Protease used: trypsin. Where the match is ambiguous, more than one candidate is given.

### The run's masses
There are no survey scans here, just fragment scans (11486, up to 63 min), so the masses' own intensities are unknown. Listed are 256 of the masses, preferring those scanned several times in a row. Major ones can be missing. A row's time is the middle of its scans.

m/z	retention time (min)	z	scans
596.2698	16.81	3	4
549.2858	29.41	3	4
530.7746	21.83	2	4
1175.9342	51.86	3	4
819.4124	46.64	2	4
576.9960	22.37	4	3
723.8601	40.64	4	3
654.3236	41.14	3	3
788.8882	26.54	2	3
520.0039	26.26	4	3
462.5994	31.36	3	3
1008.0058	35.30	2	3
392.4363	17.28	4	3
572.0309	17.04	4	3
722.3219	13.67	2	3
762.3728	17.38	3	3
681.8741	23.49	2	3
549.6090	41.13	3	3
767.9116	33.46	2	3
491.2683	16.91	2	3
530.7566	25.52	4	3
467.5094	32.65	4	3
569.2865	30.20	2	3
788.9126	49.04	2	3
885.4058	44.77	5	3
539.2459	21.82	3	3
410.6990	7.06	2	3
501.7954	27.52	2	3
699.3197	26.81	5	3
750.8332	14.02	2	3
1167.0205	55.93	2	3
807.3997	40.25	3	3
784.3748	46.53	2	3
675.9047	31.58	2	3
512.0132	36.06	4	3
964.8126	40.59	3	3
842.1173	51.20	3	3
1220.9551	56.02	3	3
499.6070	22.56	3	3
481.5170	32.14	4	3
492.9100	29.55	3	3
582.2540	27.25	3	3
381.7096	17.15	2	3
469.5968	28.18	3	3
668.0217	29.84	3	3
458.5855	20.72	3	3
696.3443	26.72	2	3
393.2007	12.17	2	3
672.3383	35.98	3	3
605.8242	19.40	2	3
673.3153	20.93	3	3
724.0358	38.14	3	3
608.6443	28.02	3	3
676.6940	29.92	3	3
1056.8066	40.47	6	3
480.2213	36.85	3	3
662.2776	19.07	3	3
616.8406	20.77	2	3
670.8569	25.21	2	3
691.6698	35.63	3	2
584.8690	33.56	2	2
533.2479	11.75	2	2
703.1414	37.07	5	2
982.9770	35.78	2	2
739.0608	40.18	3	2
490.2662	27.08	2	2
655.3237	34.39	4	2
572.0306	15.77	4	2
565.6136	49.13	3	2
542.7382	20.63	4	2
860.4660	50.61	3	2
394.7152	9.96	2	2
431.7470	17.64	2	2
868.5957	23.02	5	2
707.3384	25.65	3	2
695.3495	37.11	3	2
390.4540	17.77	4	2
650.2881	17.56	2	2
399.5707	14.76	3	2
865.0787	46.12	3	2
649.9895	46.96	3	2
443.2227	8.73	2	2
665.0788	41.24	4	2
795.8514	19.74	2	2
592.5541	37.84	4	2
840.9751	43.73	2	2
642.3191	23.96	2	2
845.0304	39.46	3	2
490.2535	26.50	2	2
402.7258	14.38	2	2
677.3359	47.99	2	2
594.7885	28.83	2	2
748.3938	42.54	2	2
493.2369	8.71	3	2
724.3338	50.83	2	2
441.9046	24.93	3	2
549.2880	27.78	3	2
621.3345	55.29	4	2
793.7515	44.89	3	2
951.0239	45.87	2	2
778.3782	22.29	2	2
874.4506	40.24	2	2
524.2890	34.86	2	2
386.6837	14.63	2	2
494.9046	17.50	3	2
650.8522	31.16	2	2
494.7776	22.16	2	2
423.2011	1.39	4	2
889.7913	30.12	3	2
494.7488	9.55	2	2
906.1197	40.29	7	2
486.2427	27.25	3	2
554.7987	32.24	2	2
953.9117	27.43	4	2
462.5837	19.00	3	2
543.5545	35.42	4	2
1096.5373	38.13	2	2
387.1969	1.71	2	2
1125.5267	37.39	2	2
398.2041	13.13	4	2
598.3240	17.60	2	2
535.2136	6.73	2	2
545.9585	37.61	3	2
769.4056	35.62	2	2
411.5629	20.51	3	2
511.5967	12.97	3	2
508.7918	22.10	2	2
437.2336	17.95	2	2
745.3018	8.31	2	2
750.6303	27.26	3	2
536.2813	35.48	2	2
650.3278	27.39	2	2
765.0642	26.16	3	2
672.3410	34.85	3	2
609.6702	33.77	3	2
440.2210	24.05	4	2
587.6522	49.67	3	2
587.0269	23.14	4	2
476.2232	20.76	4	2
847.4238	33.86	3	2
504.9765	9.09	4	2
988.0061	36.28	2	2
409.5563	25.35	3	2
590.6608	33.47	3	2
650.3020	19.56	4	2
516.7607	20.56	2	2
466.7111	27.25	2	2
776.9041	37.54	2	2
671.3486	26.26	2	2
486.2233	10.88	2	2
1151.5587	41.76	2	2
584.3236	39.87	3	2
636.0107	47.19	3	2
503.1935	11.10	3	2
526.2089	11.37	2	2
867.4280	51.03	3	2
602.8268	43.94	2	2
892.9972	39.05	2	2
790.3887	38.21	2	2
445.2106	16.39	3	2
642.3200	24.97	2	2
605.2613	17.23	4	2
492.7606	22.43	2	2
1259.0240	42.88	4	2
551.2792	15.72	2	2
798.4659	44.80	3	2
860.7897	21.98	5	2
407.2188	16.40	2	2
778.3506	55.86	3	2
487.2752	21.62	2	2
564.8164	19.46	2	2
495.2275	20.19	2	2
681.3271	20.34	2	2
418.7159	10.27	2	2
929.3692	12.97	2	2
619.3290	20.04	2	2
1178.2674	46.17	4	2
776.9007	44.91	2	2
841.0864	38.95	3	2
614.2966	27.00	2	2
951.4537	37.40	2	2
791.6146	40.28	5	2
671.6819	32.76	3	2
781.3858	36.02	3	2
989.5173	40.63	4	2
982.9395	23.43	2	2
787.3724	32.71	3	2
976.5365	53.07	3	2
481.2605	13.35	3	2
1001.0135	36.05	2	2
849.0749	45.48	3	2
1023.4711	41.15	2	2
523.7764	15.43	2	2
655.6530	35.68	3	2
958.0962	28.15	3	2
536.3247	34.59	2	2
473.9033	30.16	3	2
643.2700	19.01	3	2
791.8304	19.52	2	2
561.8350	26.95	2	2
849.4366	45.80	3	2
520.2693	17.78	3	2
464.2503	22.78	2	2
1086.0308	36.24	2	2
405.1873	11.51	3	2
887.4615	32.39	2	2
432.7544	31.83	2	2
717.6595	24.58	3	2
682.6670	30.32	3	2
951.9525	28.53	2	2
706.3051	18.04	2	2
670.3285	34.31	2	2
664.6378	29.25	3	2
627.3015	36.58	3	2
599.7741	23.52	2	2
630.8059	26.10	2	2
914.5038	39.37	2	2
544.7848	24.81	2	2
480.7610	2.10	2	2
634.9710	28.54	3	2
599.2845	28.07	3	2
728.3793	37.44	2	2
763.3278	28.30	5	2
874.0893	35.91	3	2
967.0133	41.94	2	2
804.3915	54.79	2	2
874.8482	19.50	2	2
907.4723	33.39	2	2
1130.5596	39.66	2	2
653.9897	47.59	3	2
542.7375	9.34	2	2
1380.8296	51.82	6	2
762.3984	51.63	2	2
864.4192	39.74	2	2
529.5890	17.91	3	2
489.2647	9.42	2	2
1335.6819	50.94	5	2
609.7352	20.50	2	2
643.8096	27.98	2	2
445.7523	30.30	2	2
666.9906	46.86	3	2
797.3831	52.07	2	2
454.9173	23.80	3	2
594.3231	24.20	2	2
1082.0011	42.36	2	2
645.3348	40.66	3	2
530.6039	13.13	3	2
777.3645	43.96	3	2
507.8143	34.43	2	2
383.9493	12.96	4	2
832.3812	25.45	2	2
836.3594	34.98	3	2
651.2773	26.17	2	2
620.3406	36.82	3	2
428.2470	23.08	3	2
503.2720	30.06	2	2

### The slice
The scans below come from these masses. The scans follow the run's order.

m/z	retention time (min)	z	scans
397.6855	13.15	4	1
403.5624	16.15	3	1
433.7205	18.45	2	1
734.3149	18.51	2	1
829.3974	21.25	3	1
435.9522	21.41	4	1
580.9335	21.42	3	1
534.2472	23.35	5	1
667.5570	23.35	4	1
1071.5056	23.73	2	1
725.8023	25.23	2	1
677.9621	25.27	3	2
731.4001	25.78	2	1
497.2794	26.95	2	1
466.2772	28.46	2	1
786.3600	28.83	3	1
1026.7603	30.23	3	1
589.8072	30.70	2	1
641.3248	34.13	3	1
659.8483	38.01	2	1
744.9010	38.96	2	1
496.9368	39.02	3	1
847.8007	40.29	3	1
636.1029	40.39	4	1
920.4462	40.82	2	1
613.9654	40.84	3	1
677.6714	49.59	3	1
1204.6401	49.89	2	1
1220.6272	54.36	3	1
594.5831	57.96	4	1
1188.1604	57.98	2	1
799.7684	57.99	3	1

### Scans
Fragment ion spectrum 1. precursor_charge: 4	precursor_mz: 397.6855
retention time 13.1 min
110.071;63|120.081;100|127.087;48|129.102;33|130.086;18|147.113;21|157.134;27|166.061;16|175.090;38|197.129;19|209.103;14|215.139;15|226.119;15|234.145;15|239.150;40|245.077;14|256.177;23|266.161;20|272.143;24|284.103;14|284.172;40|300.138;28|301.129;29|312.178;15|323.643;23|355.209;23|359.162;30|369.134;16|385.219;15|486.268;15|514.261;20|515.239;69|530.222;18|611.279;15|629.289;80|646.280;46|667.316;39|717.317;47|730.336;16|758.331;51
Leading candidate: VREEDEIAMC(+57.02)AHK (confident)
Annotation: imm H (110.071), b(2)-NH3^2 (120.081), y(1)-H2O (129.102), y(1)-NH3 (130.086), y(1) (147.113), internal AH (209.103), b(2)-NH3 (239.150), internal ED (245.077), b(2) (256.177), y(2)-H2O (266.161), y(2) (284.172), y(5)^2 (323.643), y(3) (355.209), y(6)^2 (359.162), internal C(+57.02)AH (369.134), b(3) (385.219), a(4) (486.268), b(4) (514.261), y(4) (515.239), internal REED (530.222), b(5)-H2O (611.279), b(5) (629.289), y(5) (646.280), y(6) (717.317), a(6) (730.336), b(6) (758.331)

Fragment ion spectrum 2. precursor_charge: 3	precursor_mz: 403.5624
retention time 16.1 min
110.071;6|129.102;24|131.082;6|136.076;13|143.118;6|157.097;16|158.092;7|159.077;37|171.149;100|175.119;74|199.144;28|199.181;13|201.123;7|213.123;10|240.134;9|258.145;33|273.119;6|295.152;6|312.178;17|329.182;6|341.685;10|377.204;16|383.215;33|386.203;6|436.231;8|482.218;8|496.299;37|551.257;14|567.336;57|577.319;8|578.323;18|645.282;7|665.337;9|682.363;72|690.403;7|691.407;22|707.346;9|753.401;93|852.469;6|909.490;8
Leading candidate: VVTGVAN(+0.98)ALAHR (confident)
Annotation: imm H (110.071), internal GV-CO (129.102), internal TG-CO (131.082), internal GV (157.097), y(1)-NH3 (158.092), internal TG (159.077), a(2) (171.149), y(1) (175.119), b(2) (199.144), internal VT (201.123), internal VTG-H2O (240.134), internal VTG (258.145), y(2)-NH3 (295.152), y(2) (312.178), internal TGVA (329.182), y(6)^2 (341.685), y(7)^2 (377.204), y(3) (383.215), y(4) (496.299), y(5) (567.336), y(6)-NH3 (665.337), y(6) (682.363), y(7) (753.401), y(8) (852.469), y(9) (909.490)

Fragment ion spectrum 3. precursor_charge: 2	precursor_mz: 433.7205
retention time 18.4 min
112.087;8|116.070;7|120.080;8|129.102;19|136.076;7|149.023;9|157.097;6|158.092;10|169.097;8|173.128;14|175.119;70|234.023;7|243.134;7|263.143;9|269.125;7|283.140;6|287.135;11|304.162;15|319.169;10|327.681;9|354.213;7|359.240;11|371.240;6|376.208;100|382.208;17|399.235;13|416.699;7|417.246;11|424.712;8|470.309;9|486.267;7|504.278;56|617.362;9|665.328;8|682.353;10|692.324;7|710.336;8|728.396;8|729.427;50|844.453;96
Leading candidate: none found

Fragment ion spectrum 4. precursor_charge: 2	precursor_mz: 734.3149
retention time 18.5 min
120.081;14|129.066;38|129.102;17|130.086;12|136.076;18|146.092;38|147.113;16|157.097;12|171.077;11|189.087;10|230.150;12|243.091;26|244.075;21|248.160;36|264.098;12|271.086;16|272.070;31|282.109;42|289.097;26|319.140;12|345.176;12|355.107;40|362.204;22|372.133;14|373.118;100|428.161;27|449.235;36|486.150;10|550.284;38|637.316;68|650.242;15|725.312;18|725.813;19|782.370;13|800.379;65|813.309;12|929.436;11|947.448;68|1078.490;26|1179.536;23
Leading candidate: QC(+57.02)TMFYSTSNTK (confident)
Annotation: imm F (120.081), y(1)-H2O (129.102), y(1)-NH3 (130.086), imm Y (136.076), y(1) (147.113), internal ST-H2O (171.077), internal ST (189.087), y(2)-H2O (230.150), y(2) (248.160), b(2)-H2O (271.086), b(2)-NH3 (272.070), b(2) (289.097), y(3)-NH3 (345.176), y(3) (362.204), b(3)-H2O (372.133), b(3)-NH3 (373.118), y(4) (449.235), y(5) (550.284), y(6) (637.316), b(5)-H2O (650.242), parent-H2O^2 (725.312), parent-H2O^2+i (725.813), y(7)-H2O (782.370), y(7) (800.379), b(6)-H2O (813.309), y(8)-H2O (929.436), y(8) (947.448), y(9) (1078.490), y(10) (1179.536)

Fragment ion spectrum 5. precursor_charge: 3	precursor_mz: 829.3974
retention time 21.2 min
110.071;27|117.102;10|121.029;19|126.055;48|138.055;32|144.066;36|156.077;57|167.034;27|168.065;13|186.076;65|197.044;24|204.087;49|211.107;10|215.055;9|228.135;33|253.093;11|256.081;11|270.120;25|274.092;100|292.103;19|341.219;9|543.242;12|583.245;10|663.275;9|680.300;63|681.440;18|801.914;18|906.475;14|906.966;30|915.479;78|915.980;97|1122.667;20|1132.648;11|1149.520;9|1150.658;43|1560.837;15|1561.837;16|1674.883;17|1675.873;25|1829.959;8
Leading candidate: VQLALRPSPTSPPSENH and O-linked sugar of composition HexNAc1Hex1NeuAc1 (+656.228 Da), position not fixed by the fragments (probable)
Annotation: imm H (110.071), HexNAc fragment (138.055), HexNAc fragment (144.066), y(1) (156.077), HexNAc-2H2O (168.065), HexNAc-H2O (186.076), HexNAc (204.087), b(2)-NH3 (211.107), b(2) (228.135), y(2)-NH3 (253.093), y(2) (270.120), NeuAc-H2O (274.092), NeuAc (292.103), b(3) (341.219), y(5) (583.245), y(6)-NH3 (663.275), y(6) (680.300), b(6) (681.440), y(15)^2 (801.914), Y0^2 (915.479), Y0^2+i (915.980), a(11) (1122.667), b(11)-H2O (1132.648), y(11) (1149.520), b(11) (1150.658), b(15) (1560.837), b(15)+i (1561.837), b(16) (1674.883), b(16)+i (1675.873), Y0 (1829.959)

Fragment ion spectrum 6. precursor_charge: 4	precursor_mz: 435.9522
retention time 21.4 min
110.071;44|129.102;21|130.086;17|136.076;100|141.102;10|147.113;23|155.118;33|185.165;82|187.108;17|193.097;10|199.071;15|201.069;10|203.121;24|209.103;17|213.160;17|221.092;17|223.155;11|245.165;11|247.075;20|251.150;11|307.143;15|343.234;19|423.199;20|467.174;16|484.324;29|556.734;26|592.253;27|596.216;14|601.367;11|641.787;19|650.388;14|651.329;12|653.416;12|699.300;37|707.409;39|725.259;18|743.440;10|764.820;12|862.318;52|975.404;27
Leading candidate: LVMDVAHIHEEC(+57.02)C(+57.02)K (confident)
Annotation: imm H (110.071), y(1)-H2O (129.102), y(1)-NH3 (130.086), y(1) (147.113), a(2) (185.165), internal AH (209.103), b(2) (213.160), internal HI-CO (223.155), internal MD (247.075), internal HI (251.150), y(2) (307.143), internal DVAH (423.199), y(3) (467.174), y(8)^2 (556.734), y(9)^2 (592.253), y(4) (596.216), y(10)^2 (641.787), y(11)^2 (699.300), y(5) (725.259), y(12)^2 (764.820), y(6) (862.318), y(7) (975.404)

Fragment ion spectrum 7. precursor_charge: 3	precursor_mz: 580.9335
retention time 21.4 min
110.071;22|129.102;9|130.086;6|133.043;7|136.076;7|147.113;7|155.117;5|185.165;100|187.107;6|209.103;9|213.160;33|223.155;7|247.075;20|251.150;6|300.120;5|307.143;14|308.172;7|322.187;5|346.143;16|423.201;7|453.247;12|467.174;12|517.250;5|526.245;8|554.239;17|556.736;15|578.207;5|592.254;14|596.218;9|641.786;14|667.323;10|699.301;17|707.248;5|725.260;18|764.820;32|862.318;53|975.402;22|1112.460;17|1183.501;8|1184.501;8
The same neutral mass as scan 6, at another charge and at about the same time. The peaks in common include that scan's y(5), y(6), y(7), y(8)^2, y(9)^2, y(10)^2, y(11)^2 and y(12)^2.
Leading candidate: LVMDVAHIHEEC(+57.02)C(+57.02)K (confident)
Annotation: imm H (110.071), y(1)-H2O (129.102), y(1)-NH3 (130.086), imm C(cam) (133.043), y(1) (147.113), a(2) (185.165), internal AH (209.103), b(2) (213.160), internal HI-CO (223.155), internal MD (247.075), internal HI (251.150), y(2) (307.143), internal VAH (308.172), internal AHI (322.187), internal VMD (346.143), internal DVAH (423.201), y(3) (467.174), internal HIHE (517.250), y(8)^2 (556.736), y(4)-H2O (578.207), y(9)^2 (592.254), y(4) (596.218), y(10)^2 (641.786), y(11)^2 (699.301), y(5)-H2O (707.248), y(5) (725.260), y(12)^2 (764.820), y(6) (862.318), y(7) (975.402), y(8) (1112.460), y(9) (1183.501), y(9)+i (1184.501)

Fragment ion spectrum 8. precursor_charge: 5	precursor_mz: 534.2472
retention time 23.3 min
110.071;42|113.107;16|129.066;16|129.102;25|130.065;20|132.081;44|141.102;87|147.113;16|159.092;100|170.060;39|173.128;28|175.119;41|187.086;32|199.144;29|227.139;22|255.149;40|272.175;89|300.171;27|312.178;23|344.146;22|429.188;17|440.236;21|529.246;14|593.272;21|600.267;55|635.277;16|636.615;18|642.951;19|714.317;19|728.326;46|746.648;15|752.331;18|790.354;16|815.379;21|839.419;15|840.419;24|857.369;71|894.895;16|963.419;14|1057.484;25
Leading candidate: IWLDDVHC(+57.02)KGEEQSLEQC(+57.02)QHR (confident)
Annotation: imm H (110.071), imm W (159.092), y(1) (175.119), a(2) (272.175), b(2) (300.171), y(2) (312.178), internal LDD (344.146), y(6)^2 (429.188), y(3) (440.236), y(8)^2 (529.246), y(9)^2 (593.272), y(4) (600.267), y(5) (728.326), y(18)^3 (752.331), y(6) (857.369), y(14)^2 (894.895), y(15)^2 (963.419), y(8) (1057.484)

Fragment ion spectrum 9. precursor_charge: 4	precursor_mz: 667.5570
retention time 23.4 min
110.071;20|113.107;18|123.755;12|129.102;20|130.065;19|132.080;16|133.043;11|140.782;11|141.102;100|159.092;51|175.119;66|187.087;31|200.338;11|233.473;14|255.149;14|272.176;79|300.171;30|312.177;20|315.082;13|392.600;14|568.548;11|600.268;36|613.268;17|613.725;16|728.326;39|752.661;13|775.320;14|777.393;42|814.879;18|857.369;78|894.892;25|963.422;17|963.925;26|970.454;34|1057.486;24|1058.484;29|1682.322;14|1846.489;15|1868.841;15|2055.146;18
The same neutral mass as scan 8, in a different charge state and at about the same time. Recurring here: that scan's y(1), y(2), y(4), y(5), y(6), y(8), y(14)^2 and y(15)^2.
Leading candidate: IWLDDVHC(+57.02)KGEEQSLEQC(+57.02)QHR (confident)
Annotation: imm H (110.071), imm C(cam) (133.043), imm W (159.092), y(1) (175.119), a(2) (272.176), b(2) (300.171), y(2) (312.177), y(4) (600.268), y(5) (728.326), y(13)^2 (814.879), y(6) (857.369), y(14)^2 (894.892), y(15)^2 (963.422), y(15)^2+i (963.925), y(7) (970.454), y(8) (1057.486), y(8)+i (1058.484)

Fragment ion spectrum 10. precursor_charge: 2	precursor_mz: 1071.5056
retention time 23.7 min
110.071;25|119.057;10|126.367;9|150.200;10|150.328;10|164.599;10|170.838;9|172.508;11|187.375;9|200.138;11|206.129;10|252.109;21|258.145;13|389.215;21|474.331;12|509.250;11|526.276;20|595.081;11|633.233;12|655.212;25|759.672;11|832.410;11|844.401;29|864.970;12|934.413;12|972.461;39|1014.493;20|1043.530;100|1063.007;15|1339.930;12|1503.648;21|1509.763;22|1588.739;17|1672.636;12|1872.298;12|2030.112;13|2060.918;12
Leading candidate: DVSC(+57.02)GNPPQVENAIIHNQK, carrying a sodium ion in place of a proton (+21.982 Da) at an undetermined site (possible)
Annotation: imm H (110.071), y(2)-NH3 (258.145), y(3) (389.215), y(4)-NH3 (509.250), y(4) (526.276), b(6) (633.233), y(15)-NH3^2 (832.410), b(17)^2 (934.413), parent-NH3^2 (1063.007), b(14) (1503.648), y(13) (1509.763)

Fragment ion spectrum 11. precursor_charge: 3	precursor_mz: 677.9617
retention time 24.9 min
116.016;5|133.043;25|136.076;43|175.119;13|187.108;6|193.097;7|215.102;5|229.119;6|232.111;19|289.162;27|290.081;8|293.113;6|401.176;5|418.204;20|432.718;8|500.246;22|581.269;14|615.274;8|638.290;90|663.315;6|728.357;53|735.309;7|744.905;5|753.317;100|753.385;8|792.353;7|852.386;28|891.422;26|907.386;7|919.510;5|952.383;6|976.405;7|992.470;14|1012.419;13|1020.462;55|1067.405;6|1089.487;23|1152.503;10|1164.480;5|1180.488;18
Leading candidate: LN(+0.98)DRLDYEC(+57.02)VDGYENR (probable)
Annotation: imm C(cam) (133.043), imm Y (136.076), y(1) (175.119), internal VD-CO (187.108), internal VD (215.102), b(2) (229.119), y(2) (289.162), internal EC(+57.02) (290.081), internal YE (293.113), y(3)-NH3 (401.176), y(3) (418.204), b(4) (500.246), y(4) (581.269), y(5) (638.290), b(6) (728.357), y(6)-H2O (735.309), y(6) (753.317), y(7) (852.386), b(7) (891.422), a(8) (992.470), y(8) (1012.419), b(8) (1020.462), a(9) (1152.503), b(9) (1180.488)

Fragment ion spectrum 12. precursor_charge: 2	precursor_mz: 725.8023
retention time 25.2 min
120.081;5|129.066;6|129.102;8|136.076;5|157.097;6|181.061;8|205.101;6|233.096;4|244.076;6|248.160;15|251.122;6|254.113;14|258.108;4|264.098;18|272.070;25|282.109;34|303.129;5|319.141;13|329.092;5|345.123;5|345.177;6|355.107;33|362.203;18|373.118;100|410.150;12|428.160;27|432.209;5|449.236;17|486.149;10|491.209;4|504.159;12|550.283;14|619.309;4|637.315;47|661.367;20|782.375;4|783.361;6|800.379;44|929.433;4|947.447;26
Relative to scan 4, the neutral mass is about 17.03 Da lighter. The peaks in common include that scan's y(2), y(3), y(4), y(5), y(6), y(7) and y(8). Shifted by that mass: that scan's b(2) to 272.070.
Leading candidate: (-17.03)-QC(+57.02)TMFYSTSNTK (confident)
Annotation: imm F (120.081), y(1)-H2O (129.102), imm Y (136.076), internal TM-CO (205.101), internal TM (233.096), a(2) (244.076), y(2) (248.160), b(2) (272.070), internal TSN (303.129), a(3) (345.123), y(3)-NH3 (345.177), b(3)-H2O (355.107), y(3) (362.203), b(3) (373.118), y(4)-NH3 (432.209), y(4) (449.236), b(4)-H2O (486.149), b(4) (504.159), y(5) (550.283), y(6)-H2O (619.309), y(6) (637.315), y(7)-H2O (782.375), y(7) (800.379), y(8)-H2O (929.433), y(8) (947.447)

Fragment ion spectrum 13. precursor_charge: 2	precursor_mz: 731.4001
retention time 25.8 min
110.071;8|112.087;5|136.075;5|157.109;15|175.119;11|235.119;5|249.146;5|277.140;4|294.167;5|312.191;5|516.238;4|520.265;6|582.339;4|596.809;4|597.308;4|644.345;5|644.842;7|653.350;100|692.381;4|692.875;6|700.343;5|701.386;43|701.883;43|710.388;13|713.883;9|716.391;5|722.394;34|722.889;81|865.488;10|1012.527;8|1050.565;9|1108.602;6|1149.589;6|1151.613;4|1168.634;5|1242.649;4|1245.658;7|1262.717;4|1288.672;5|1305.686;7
Leading candidate: RHPEYAVSVLLR plus a sodium ion in place of a proton (+21.982 Da), site not determined (unlikely)
Annotation: imm H (110.071), imm R-NH3 (112.087), imm Y (136.075), y(1)-H2O (157.109), y(1) (175.119), internal HP (235.119), b(2)-NH3 (277.140), b(2) (294.167), b(11)^2 (644.345), y(11)-NH3^2 (644.842), y(11)^2 (653.350), parent-H2O^2 (722.394), parent-NH3^2 (722.889), y(10)-NH3 (1151.613), y(10) (1168.634), y(11)-NH3 (1288.672), y(11) (1305.686)

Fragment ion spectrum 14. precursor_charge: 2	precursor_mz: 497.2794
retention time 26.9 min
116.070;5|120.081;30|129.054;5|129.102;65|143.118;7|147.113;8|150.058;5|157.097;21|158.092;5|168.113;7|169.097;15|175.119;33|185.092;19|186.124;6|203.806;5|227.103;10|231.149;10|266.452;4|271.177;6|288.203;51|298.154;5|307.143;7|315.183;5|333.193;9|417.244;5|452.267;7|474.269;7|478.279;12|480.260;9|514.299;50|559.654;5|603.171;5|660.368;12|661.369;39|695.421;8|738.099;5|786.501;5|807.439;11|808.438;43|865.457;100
Leading candidate: KGFFPEIR (confident)
Annotation: imm F (120.081), y(1)-NH3 (158.092), b(2)-H2O (168.113), b(2)-NH3 (169.097), y(1) (175.119), b(2) (186.124), internal PE (227.103), y(2)-NH3 (271.177), y(2) (288.203), b(3)-H2O (315.183), b(3) (333.193), y(3) (417.244), a(4) (452.267), b(4) (480.260), y(4) (514.299), y(5) (661.369), y(6) (808.438), y(7) (865.457)

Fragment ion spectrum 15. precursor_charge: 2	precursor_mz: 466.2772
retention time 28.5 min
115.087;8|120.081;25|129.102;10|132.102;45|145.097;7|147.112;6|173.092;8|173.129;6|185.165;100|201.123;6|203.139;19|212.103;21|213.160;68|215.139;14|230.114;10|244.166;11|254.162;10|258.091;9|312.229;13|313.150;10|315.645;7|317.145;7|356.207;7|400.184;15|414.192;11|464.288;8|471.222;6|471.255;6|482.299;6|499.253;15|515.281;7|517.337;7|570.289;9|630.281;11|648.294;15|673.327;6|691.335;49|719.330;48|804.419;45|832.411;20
Leading candidate: not identified

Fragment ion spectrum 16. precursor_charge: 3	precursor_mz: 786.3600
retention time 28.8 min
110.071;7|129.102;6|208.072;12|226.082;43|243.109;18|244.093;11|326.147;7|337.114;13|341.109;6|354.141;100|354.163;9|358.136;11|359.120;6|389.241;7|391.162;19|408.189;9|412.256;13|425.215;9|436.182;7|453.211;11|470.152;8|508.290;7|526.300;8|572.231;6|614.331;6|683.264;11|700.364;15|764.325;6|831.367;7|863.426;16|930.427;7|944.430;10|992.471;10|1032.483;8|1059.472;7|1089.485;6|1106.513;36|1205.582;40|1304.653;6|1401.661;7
Leading candidate: (-17.03)-QNQVQDNENVVNEYSSHLEK (confident)
Annotation: imm H (110.071), y(1)-H2O (129.102), b(2)-H2O (208.072), b(2) (226.082), internal NQ (243.109), internal QD (244.093), a(3) (326.147), b(3)-NH3 (337.114), internal DNE-H2O (341.109), b(3) (354.141), internal QDN (358.136), internal DNE (359.120), y(3) (389.241), a(4) (425.215), b(4)-NH3 (436.182), b(4) (453.211), y(4)-H2O (508.290), y(4) (526.300), y(6) (700.364), y(7) (863.426), y(16)-NH3^2 (944.430), y(8) (992.471), y(9)-NH3 (1089.485), y(9) (1106.513), y(10) (1205.582), y(11) (1304.653), y(12)-NH3 (1401.661)

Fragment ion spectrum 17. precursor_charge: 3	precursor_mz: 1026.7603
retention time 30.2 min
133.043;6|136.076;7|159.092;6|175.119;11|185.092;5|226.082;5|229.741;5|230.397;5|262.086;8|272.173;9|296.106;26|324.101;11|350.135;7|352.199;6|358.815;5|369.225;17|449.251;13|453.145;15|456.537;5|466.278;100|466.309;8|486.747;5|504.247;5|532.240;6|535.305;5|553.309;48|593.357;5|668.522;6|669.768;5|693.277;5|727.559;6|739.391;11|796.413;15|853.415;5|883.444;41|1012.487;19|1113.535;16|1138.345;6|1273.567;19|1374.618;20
Leading candidate: C(+57.02)YEGYSLQNDQNTMTC(+57.02)TESGWSPPPR (confident)
Annotation: a(1) (133.043), imm Y (136.076), imm W (159.092), y(1) (175.119), internal SP (185.092), internal TC(+57.02) (262.086), y(2) (272.173), a(2) (296.106), b(2) (324.101), internal YEG (350.135), y(3)-NH3 (352.199), y(3) (369.225), y(4)-NH3 (449.251), b(3) (453.145), y(4) (466.278), y(5)-H2O (535.305), y(5) (553.309), y(6) (739.391), y(7) (796.413), y(8) (883.444), y(9) (1012.487), y(10) (1113.535), y(11) (1273.567), y(12) (1374.618)

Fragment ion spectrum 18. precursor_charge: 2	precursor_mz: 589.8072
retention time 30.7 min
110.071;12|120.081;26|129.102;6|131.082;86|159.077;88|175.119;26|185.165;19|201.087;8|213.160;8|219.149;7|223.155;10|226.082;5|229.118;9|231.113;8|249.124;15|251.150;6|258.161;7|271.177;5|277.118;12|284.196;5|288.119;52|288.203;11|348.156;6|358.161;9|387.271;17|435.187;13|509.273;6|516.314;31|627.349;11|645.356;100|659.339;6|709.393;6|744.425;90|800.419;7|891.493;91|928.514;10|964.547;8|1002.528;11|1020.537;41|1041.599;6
Leading candidate: SAEFVEEVIR (confident)
Annotation: imm F (120.081), a(2) (131.082), b(2) (159.077), y(1) (175.119), internal VI-CO (185.165), internal AE (201.087), internal VI (213.160), internal VE (229.118), internal EF-CO (249.124), y(2)-NH3 (271.177), internal EF (277.118), b(3) (288.119), y(2) (288.203), internal AEF (348.156), internal VEE (358.161), y(3) (387.271), b(4) (435.187), y(4) (516.314), y(5)-H2O (627.349), y(5) (645.356), y(6) (744.425), y(7) (891.493), y(8)-H2O (1002.528), y(8) (1020.537)

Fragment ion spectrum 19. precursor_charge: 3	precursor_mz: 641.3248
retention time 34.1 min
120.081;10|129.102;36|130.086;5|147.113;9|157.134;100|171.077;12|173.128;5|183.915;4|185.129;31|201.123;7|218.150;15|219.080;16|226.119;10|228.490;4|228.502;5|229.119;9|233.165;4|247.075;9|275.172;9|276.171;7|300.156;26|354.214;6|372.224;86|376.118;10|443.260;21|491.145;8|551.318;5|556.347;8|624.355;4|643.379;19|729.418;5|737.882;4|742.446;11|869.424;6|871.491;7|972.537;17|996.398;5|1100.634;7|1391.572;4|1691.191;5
Leading candidate: ALDMEDFKTEVSIAPGAK (confident)
Annotation: imm F (120.081), y(1)-H2O (129.102), y(1)-NH3 (130.086), y(1) (147.113), a(2) (157.134), b(2) (185.129), y(2)-NH3 (201.123), y(2) (218.150), internal DM-CO (219.080), internal APG (226.119), internal LD (229.119), internal DM (247.075), y(3) (275.172), internal FK (276.171), b(3) (300.156), y(4)-H2O (354.214), y(4) (372.224), internal DME (376.118), y(5) (443.260), internal DMED (491.145), y(6) (556.347), y(12)^2 (624.355), y(7) (643.379), y(14)-NH3^2 (737.882), y(8) (742.446), y(16)^2 (869.424), y(9) (871.491), y(10) (972.537), y(11) (1100.634)

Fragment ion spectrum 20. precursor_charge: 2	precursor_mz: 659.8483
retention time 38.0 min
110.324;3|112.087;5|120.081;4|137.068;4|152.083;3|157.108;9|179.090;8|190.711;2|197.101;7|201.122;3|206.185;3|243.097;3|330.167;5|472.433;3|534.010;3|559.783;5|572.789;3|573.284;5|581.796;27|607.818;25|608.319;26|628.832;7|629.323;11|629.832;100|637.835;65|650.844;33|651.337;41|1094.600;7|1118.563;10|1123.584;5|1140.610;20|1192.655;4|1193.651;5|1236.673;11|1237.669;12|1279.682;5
Leading candidate: no reliable match

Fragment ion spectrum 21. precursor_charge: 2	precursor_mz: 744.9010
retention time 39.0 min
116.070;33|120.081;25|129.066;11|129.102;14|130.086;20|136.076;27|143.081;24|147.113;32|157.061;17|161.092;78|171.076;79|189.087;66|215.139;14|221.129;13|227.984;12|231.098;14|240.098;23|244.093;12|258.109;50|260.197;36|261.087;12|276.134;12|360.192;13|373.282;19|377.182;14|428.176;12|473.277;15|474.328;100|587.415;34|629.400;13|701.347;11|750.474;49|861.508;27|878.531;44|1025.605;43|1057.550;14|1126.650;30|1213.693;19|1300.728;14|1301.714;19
Leading candidate: TSSSTFQYITLLK (confident)
Annotation: imm F (120.081), y(1)-H2O (129.102), y(1)-NH3 (130.086), imm Y (136.076), y(1) (147.113), a(2) (161.092), b(2)-H2O (171.076), b(2) (189.087), internal IT (215.139), b(3)-H2O (258.109), y(2) (260.197), internal FQ (276.134), y(3) (373.282), internal TFQ (377.182), y(4) (474.328), y(5) (587.415), y(6) (750.474), y(7)-NH3 (861.508), y(7) (878.531), y(8) (1025.605), y(9) (1126.650), y(10) (1213.693), y(11) (1300.728)

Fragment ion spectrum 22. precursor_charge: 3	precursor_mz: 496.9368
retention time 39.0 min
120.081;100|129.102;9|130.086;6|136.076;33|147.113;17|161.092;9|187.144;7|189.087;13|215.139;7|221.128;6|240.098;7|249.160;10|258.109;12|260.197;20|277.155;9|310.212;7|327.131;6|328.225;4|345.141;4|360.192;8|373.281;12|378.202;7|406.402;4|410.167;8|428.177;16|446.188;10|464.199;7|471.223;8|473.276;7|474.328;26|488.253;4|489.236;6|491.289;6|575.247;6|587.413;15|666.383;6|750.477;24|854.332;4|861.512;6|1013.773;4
The same neutral mass as scan 21, in a different charge state and at about the same time. Shared peaks include that scan's b(2), y(1), y(2), y(3), y(4), y(5) and y(6).
Leading candidate: TSSSTFQYITLLK (confident)
Annotation: imm F (120.081), y(1)-H2O (129.102), y(1)-NH3 (130.086), imm Y (136.076), y(1) (147.113), a(2) (161.092), y(3)^2 (187.144), b(2) (189.087), internal IT (215.139), internal YI-CO (249.160), b(3)-H2O (258.109), y(2) (260.197), internal YI (277.155), internal ITL-H2O (310.212), internal ITL (328.225), b(4)-H2O (345.141), internal YIT-H2O (360.192), y(3) (373.281), internal YIT (378.202), b(5)-H2O (446.188), b(5) (464.199), y(4) (474.328), internal YITL (491.289), y(5) (587.413), y(6) (750.477), y(7)-NH3 (861.512)

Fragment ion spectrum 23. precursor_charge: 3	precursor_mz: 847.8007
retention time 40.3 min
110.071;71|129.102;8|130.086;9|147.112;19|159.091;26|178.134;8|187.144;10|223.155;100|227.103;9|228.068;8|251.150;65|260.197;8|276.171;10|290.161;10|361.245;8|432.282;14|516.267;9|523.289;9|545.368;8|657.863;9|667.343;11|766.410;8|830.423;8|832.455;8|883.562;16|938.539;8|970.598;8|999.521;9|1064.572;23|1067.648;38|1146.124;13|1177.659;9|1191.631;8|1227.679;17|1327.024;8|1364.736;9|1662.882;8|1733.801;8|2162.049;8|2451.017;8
Leading candidate: HISSLEVIGAGLHC(+57.02)PSPQLIATLK (confident)
Annotation: imm H (110.071), y(1)-H2O (129.102), y(1)-NH3 (130.086), y(1) (147.112), a(2) (223.155), b(2) (251.150), y(2) (260.197), y(3) (361.245), y(4) (432.282), internal PSPQL (523.289), y(5) (545.368), b(13)^2 (657.863), b(6) (667.343), b(7) (766.410), y(8) (883.562), y(9) (970.598), b(11) (1064.572), y(10) (1067.648), y(22)^2 (1146.124), b(12) (1177.659), y(11) (1227.679), y(12) (1364.736)

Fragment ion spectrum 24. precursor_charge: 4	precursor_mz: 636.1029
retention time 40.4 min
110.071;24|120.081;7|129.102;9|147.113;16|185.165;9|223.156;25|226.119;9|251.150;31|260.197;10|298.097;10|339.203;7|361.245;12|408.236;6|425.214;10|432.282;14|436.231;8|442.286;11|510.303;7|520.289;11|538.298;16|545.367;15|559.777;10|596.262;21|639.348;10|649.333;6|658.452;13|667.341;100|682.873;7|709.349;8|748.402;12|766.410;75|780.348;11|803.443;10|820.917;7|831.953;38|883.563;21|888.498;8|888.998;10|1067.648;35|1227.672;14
The same neutral mass as scan 23, at another charge and at about the same time. The peaks in common include scan 23's y(1), y(2), y(3), y(4), y(5), y(8), y(10) and y(11).
Leading candidate: HISSLEVIGAGLHC(+57.02)PSPQLIATLK (confident)
Annotation: imm H (110.071), y(1)-H2O (129.102), y(1) (147.113), a(2) (223.156), internal PQ (226.119), b(2) (251.150), y(2) (260.197), internal HC(+57.02) (298.097), internal PQL (339.203), y(3) (361.245), b(4) (425.214), y(4) (432.282), y(8)^2 (442.286), a(5) (510.303), b(5)-H2O (520.289), b(5) (538.298), y(5) (545.367), a(6) (639.348), b(6)-H2O (649.333), y(6) (658.452), b(6) (667.341), y(12)^2 (682.873), b(7)-H2O (748.402), b(7) (766.410), y(15)^2 (803.443), b(16)-H2O^2 (820.917), y(16)^2 (831.953), y(8) (883.563), y(17)^2 (888.498), y(17)^2+i (888.998), y(10) (1067.648), y(11) (1227.672)

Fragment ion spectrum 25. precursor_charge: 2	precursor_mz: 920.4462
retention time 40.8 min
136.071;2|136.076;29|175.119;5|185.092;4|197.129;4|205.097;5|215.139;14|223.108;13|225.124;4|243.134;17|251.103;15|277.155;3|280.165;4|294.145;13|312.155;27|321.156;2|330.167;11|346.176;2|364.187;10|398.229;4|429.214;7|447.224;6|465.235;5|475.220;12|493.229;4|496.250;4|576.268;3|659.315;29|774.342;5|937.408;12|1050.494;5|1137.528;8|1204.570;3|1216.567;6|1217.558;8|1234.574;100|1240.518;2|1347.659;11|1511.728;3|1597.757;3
Leading candidate: ELSYLPSLYDYSAYR (confident)
Annotation: imm Y (136.076), y(1) (175.119), internal PS (185.092), a(2) (215.139), internal SY-CO (223.108), b(2)-H2O (225.124), b(2) (243.134), internal SY (251.103), internal YL (277.155), b(3)-H2O (312.155), y(2)-NH3 (321.156), b(3) (330.167), internal LSY-H2O (346.176), internal LSY (364.187), a(4) (465.235), b(4)-H2O (475.220), b(4) (493.229), y(4) (496.250), internal PSLYD (576.268), y(5) (659.315), y(6) (774.342), y(7) (937.408), y(8) (1050.494), y(9) (1137.528), y(10)-H2O (1216.567), y(10)-NH3 (1217.558), y(10) (1234.574), y(11) (1347.659), y(13) (1597.757)

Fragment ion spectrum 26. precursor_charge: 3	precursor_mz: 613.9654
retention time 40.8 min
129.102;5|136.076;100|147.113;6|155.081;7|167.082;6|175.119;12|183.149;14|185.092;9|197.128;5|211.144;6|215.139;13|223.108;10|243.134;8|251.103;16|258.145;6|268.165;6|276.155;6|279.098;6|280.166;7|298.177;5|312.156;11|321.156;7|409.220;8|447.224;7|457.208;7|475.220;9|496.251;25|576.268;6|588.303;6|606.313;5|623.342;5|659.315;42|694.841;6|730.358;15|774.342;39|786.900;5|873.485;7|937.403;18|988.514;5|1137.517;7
The same neutral mass as scan 25, in a different charge state and at about the same time. Shared peaks include that scan's b(2), y(1), y(4), y(5), y(6), y(7) and y(9).
Leading candidate: ELSYLPSLYDYSAYR (confident)
Annotation: imm Y (136.076), internal PS-H2O (167.082), y(1) (175.119), internal LP-CO (183.149), internal PS (185.092), internal LP (211.144), a(2) (215.139), internal SY-CO (223.108), b(2) (243.134), internal SY (251.103), internal YD (279.098), internal LPS-H2O (280.166), internal LPS (298.177), b(3)-H2O (312.156), y(2)-NH3 (321.156), y(3) (409.220), b(4)-H2O (475.220), y(4) (496.251), internal PSLYD (576.268), b(5)-H2O (588.303), b(5) (606.313), y(5) (659.315), y(6) (774.342), y(7) (937.403), y(9) (1137.517)

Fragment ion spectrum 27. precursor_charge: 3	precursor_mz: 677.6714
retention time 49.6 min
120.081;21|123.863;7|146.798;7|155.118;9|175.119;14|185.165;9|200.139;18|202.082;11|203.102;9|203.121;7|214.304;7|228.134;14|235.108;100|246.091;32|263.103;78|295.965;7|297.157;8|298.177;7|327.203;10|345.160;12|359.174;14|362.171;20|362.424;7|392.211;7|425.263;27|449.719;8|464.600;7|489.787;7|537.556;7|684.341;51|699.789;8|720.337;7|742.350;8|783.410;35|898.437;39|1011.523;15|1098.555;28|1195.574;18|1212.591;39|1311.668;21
Leading candidate: DFVMNLVNSLDVGSDHIR (confident)
Annotation: imm F (120.081), y(1) (175.119), internal NL-CO (200.139), internal NS (202.082), internal NL (228.134), a(2) (235.108), internal MN (246.091), b(2) (263.103), internal NLV (327.203), internal VMN (345.160), internal MNL (359.174), b(3) (362.171), y(7)^2 (392.211), y(3) (425.263), y(8)^2 (449.719), y(6) (684.341), b(6) (720.337), y(7) (783.410), y(8) (898.437), y(9) (1011.523), y(10) (1098.555), y(11)-NH3 (1195.574), y(11) (1212.591), y(12) (1311.668)

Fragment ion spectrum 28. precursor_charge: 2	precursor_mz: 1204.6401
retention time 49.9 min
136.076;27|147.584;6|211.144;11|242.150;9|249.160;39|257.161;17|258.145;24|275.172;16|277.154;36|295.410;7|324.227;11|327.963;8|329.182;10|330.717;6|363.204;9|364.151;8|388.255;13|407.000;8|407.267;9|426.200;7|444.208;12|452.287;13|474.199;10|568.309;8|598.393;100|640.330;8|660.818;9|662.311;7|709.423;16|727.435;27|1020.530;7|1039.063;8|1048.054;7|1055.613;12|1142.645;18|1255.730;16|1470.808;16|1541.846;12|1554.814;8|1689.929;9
Leading candidate: YIVGATDFASQLSSQIEPLIQK (probable)
Annotation: imm Y (136.076), internal PL (211.144), internal QL (242.150), a(2) (249.160), y(2)-H2O (257.161), y(2)-NH3 (258.145), y(2) (275.172), b(2) (277.154), internal PLI (324.227), internal SQL (329.182), internal TDF (364.151), y(3) (388.255), internal PLIQ (452.287), y(5) (598.393), y(6)-H2O (709.423), y(6) (727.435), y(9) (1055.613), y(10) (1142.645), y(11) (1255.730), y(13) (1470.808), y(14) (1541.846)

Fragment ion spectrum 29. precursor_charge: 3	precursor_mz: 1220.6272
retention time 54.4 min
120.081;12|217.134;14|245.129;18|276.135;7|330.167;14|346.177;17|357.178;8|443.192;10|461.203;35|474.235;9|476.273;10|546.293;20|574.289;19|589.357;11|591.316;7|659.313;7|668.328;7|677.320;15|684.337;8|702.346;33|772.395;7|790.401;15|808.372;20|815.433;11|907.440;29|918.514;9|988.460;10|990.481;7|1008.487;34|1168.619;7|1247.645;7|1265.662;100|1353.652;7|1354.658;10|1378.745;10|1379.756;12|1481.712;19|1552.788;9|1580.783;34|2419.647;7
Leading candidate: NNQNSIHVTPTFQVPFTDLQIPSYTLDLSEIK (probable)
Annotation: imm F (120.081), internal PF-CO (217.134), internal PF (245.129), internal FQ (276.135), internal TDL (330.167), internal PTF (346.177), internal DLQ (357.178), internal PFTD (461.203), internal PTFQ (474.235), y(4) (476.273), internal PFTDL (574.289), y(5) (589.357), b(12)-H2O^2 (668.328), internal PFTDLQ (702.346), b(7) (808.372), b(8) (907.440), y(8) (918.514), b(9)-H2O (990.481), b(9) (1008.487), y(10) (1168.619), y(11)-H2O (1247.645), y(11) (1265.662), b(12) (1353.652), b(12)+i (1354.658), y(12) (1378.745), y(12)+i (1379.756), b(13) (1481.712), a(14) (1552.788), b(14) (1580.783)

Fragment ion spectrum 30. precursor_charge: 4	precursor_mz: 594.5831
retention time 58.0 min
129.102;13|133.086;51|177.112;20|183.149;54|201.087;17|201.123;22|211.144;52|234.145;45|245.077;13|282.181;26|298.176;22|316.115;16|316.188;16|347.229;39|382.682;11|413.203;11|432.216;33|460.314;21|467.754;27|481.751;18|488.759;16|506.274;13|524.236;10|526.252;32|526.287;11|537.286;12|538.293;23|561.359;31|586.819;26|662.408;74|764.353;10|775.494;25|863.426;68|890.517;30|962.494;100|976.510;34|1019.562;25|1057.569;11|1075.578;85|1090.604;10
Leading candidate: VPTAHLEDVLPLAEDITTILSK (confident)
Annotation: y(1)-H2O (129.102), internal LP-CO (183.149), internal AE (201.087), internal LS (201.123), internal LP (211.144), y(2) (234.145), internal ED (245.077), internal PLA (282.181), b(3) (298.176), internal AED (316.115), internal ITT (316.188), y(3) (347.229), b(8)^2 (432.216), y(4) (460.314), b(9)^2 (481.751), b(5) (506.274), internal PLAED (526.252), y(10)-NH3^2 (537.286), b(10)^2 (538.293), y(5) (561.359), b(11)^2 (586.819), y(6) (662.408), y(7) (775.494), b(8) (863.426), y(8) (890.517), b(9) (962.494), y(9) (1019.562), b(10)-H2O (1057.569), b(10) (1075.578), y(10) (1090.604)

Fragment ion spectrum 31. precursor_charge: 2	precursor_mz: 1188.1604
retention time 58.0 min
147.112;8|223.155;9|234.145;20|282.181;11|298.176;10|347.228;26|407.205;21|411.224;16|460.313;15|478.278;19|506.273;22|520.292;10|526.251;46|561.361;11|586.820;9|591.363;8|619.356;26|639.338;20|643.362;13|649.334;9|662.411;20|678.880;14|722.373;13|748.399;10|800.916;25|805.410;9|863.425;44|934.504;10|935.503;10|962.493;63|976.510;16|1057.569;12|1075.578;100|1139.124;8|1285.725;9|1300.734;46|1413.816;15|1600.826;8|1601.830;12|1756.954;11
Same neutral mass as scan 30, at another charge and at about the same time. The peaks in common include that scan's b(9), b(10), b(11)^2, y(2), y(3), y(4), y(5) and y(6).
Leading candidate: VPTAHLEDVLPLAEDITTILSK (confident)
Annotation: y(1) (147.112), y(2) (234.145), internal PLA (282.181), b(3) (298.176), y(3) (347.228), internal PTAH (407.205), internal PLAE (411.224), y(4) (460.313), a(5) (478.278), b(5) (506.273), internal PTAHL (520.292), internal PLAED (526.251), y(5) (561.361), b(11)^2 (586.820), a(6) (591.363), b(6) (619.356), internal PLAEDI (639.338), b(12)^2 (643.362), internal PTAHLE (649.334), y(6) (662.411), b(13)^2 (678.880), b(7) (748.399), b(15)^2 (800.916), b(8) (863.425), a(9) (934.504), a(9)+i (935.503), b(9) (962.493), b(10)-H2O (1057.569), b(10) (1075.578), b(12) (1285.725), y(12) (1300.734), y(13) (1413.816), b(15) (1600.826), b(15)+i (1601.830), y(16) (1756.954)

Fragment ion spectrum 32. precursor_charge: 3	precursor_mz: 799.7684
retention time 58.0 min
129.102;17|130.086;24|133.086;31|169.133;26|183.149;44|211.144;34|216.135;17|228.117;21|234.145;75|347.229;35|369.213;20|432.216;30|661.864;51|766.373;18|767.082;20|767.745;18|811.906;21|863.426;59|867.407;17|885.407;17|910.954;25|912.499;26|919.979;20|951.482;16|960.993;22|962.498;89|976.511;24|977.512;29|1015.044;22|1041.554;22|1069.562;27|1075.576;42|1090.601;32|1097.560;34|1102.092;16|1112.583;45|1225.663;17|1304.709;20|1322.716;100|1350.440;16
Against scan 31, the neutral mass is about 21.98 Da heavier. Shared peaks include scan 31's b(8), b(9), b(10), y(2) and y(3). Shifted by that mass, divided by the ion's charge: that scan's b(15)^2 to 811.906, y(12) to 1322.716.
Leading candidate: VPTAHLEDVLPLAEDITTILSK with a sodium ion in place of a proton (+21.982 Da) (unlocalised) (probable)
Annotation: y(1)-H2O (129.102), y(1)-NH3 (130.086), a(2) (169.133), internal LP-CO (183.149), internal LP (211.144), y(2)-H2O (216.135), y(2) (234.145), y(3) (347.229), b(4) (369.213), b(8)^2 (432.216), y(12)^2 (661.864), b(15)^2 (811.906), b(8) (863.426), y(8) (912.499), b(9) (962.498), y(18)^2 (1015.044), y(9) (1041.554), b(10) (1075.576), y(10) (1112.583), y(11) (1225.663), y(12)-H2O (1304.709), y(12) (1322.716)

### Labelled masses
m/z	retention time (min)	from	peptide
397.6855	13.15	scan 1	VREEDEIAMC(+57.02)AHK
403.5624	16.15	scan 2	VVTGVAN(+0.98)ALAHR
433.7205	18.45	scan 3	unknown
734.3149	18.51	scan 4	QC(+57.02)TMFYSTSNTK
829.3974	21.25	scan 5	VQLALRPSPTSPPSENH, carrying O-linked sugar of composition HexNAc1Hex1NeuAc1 (+656.228 Da) at an undetermined site
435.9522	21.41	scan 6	LVMDVAHIHEEC(+57.02)C(+57.02)K
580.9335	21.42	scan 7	LVMDVAHIHEEC(+57.02)C(+57.02)K
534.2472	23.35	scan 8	IWLDDVHC(+57.02)KGEEQSLEQC(+57.02)QHR
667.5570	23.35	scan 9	IWLDDVHC(+57.02)KGEEQSLEQC(+57.02)QHR
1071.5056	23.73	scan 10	DVSC(+57.02)GNPPQVENAIIHNQK + a sodium ion in place of a proton (+21.982 Da) (site open) (only a guess)
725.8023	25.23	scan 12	(-17.03)-QC(+57.02)TMFYSTSNTK
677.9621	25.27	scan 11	LN(+0.98)DRLDYEC(+57.02)VDGYENR
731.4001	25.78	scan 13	RHPEYAVSVLLR, carrying a sodium ion in place of a proton (+21.982 Da) at an undetermined site (only a guess)
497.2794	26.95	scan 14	KGFFPEIR
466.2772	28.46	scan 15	unknown
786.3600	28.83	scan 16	(-17.03)-QNQVQDNENVVNEYSSHLEK
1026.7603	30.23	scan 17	C(+57.02)YEGYSLQNDQNTMTC(+57.02)TESGWSPPPR
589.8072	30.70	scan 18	SAEFVEEVIR
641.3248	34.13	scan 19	ALDMEDFKTEVSIAPGAK
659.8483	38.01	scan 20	unknown
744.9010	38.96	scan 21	TSSSTFQYITLLK
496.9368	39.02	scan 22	TSSSTFQYITLLK
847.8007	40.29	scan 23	HISSLEVIGAGLHC(+57.02)PSPQLIATLK
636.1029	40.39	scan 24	HISSLEVIGAGLHC(+57.02)PSPQLIATLK
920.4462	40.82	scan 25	ELSYLPSLYDYSAYR
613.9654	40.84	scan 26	ELSYLPSLYDYSAYR
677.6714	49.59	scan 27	DFVMNLVNSLDVGSDHIR
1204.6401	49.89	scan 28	YIVGATDFASQLSSQIEPLIQK
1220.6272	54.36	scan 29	NNQNSIHVTPTFQVPFTDLQIPSYTLDLSEIK
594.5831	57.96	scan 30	VPTAHLEDVLPLAEDITTILSK
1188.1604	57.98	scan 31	VPTAHLEDVLPLAEDITTILSK
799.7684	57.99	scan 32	VPTAHLEDVLPLAEDITTILSK with a sodium ion in place of a proton (+21.982 Da) (unlocalised)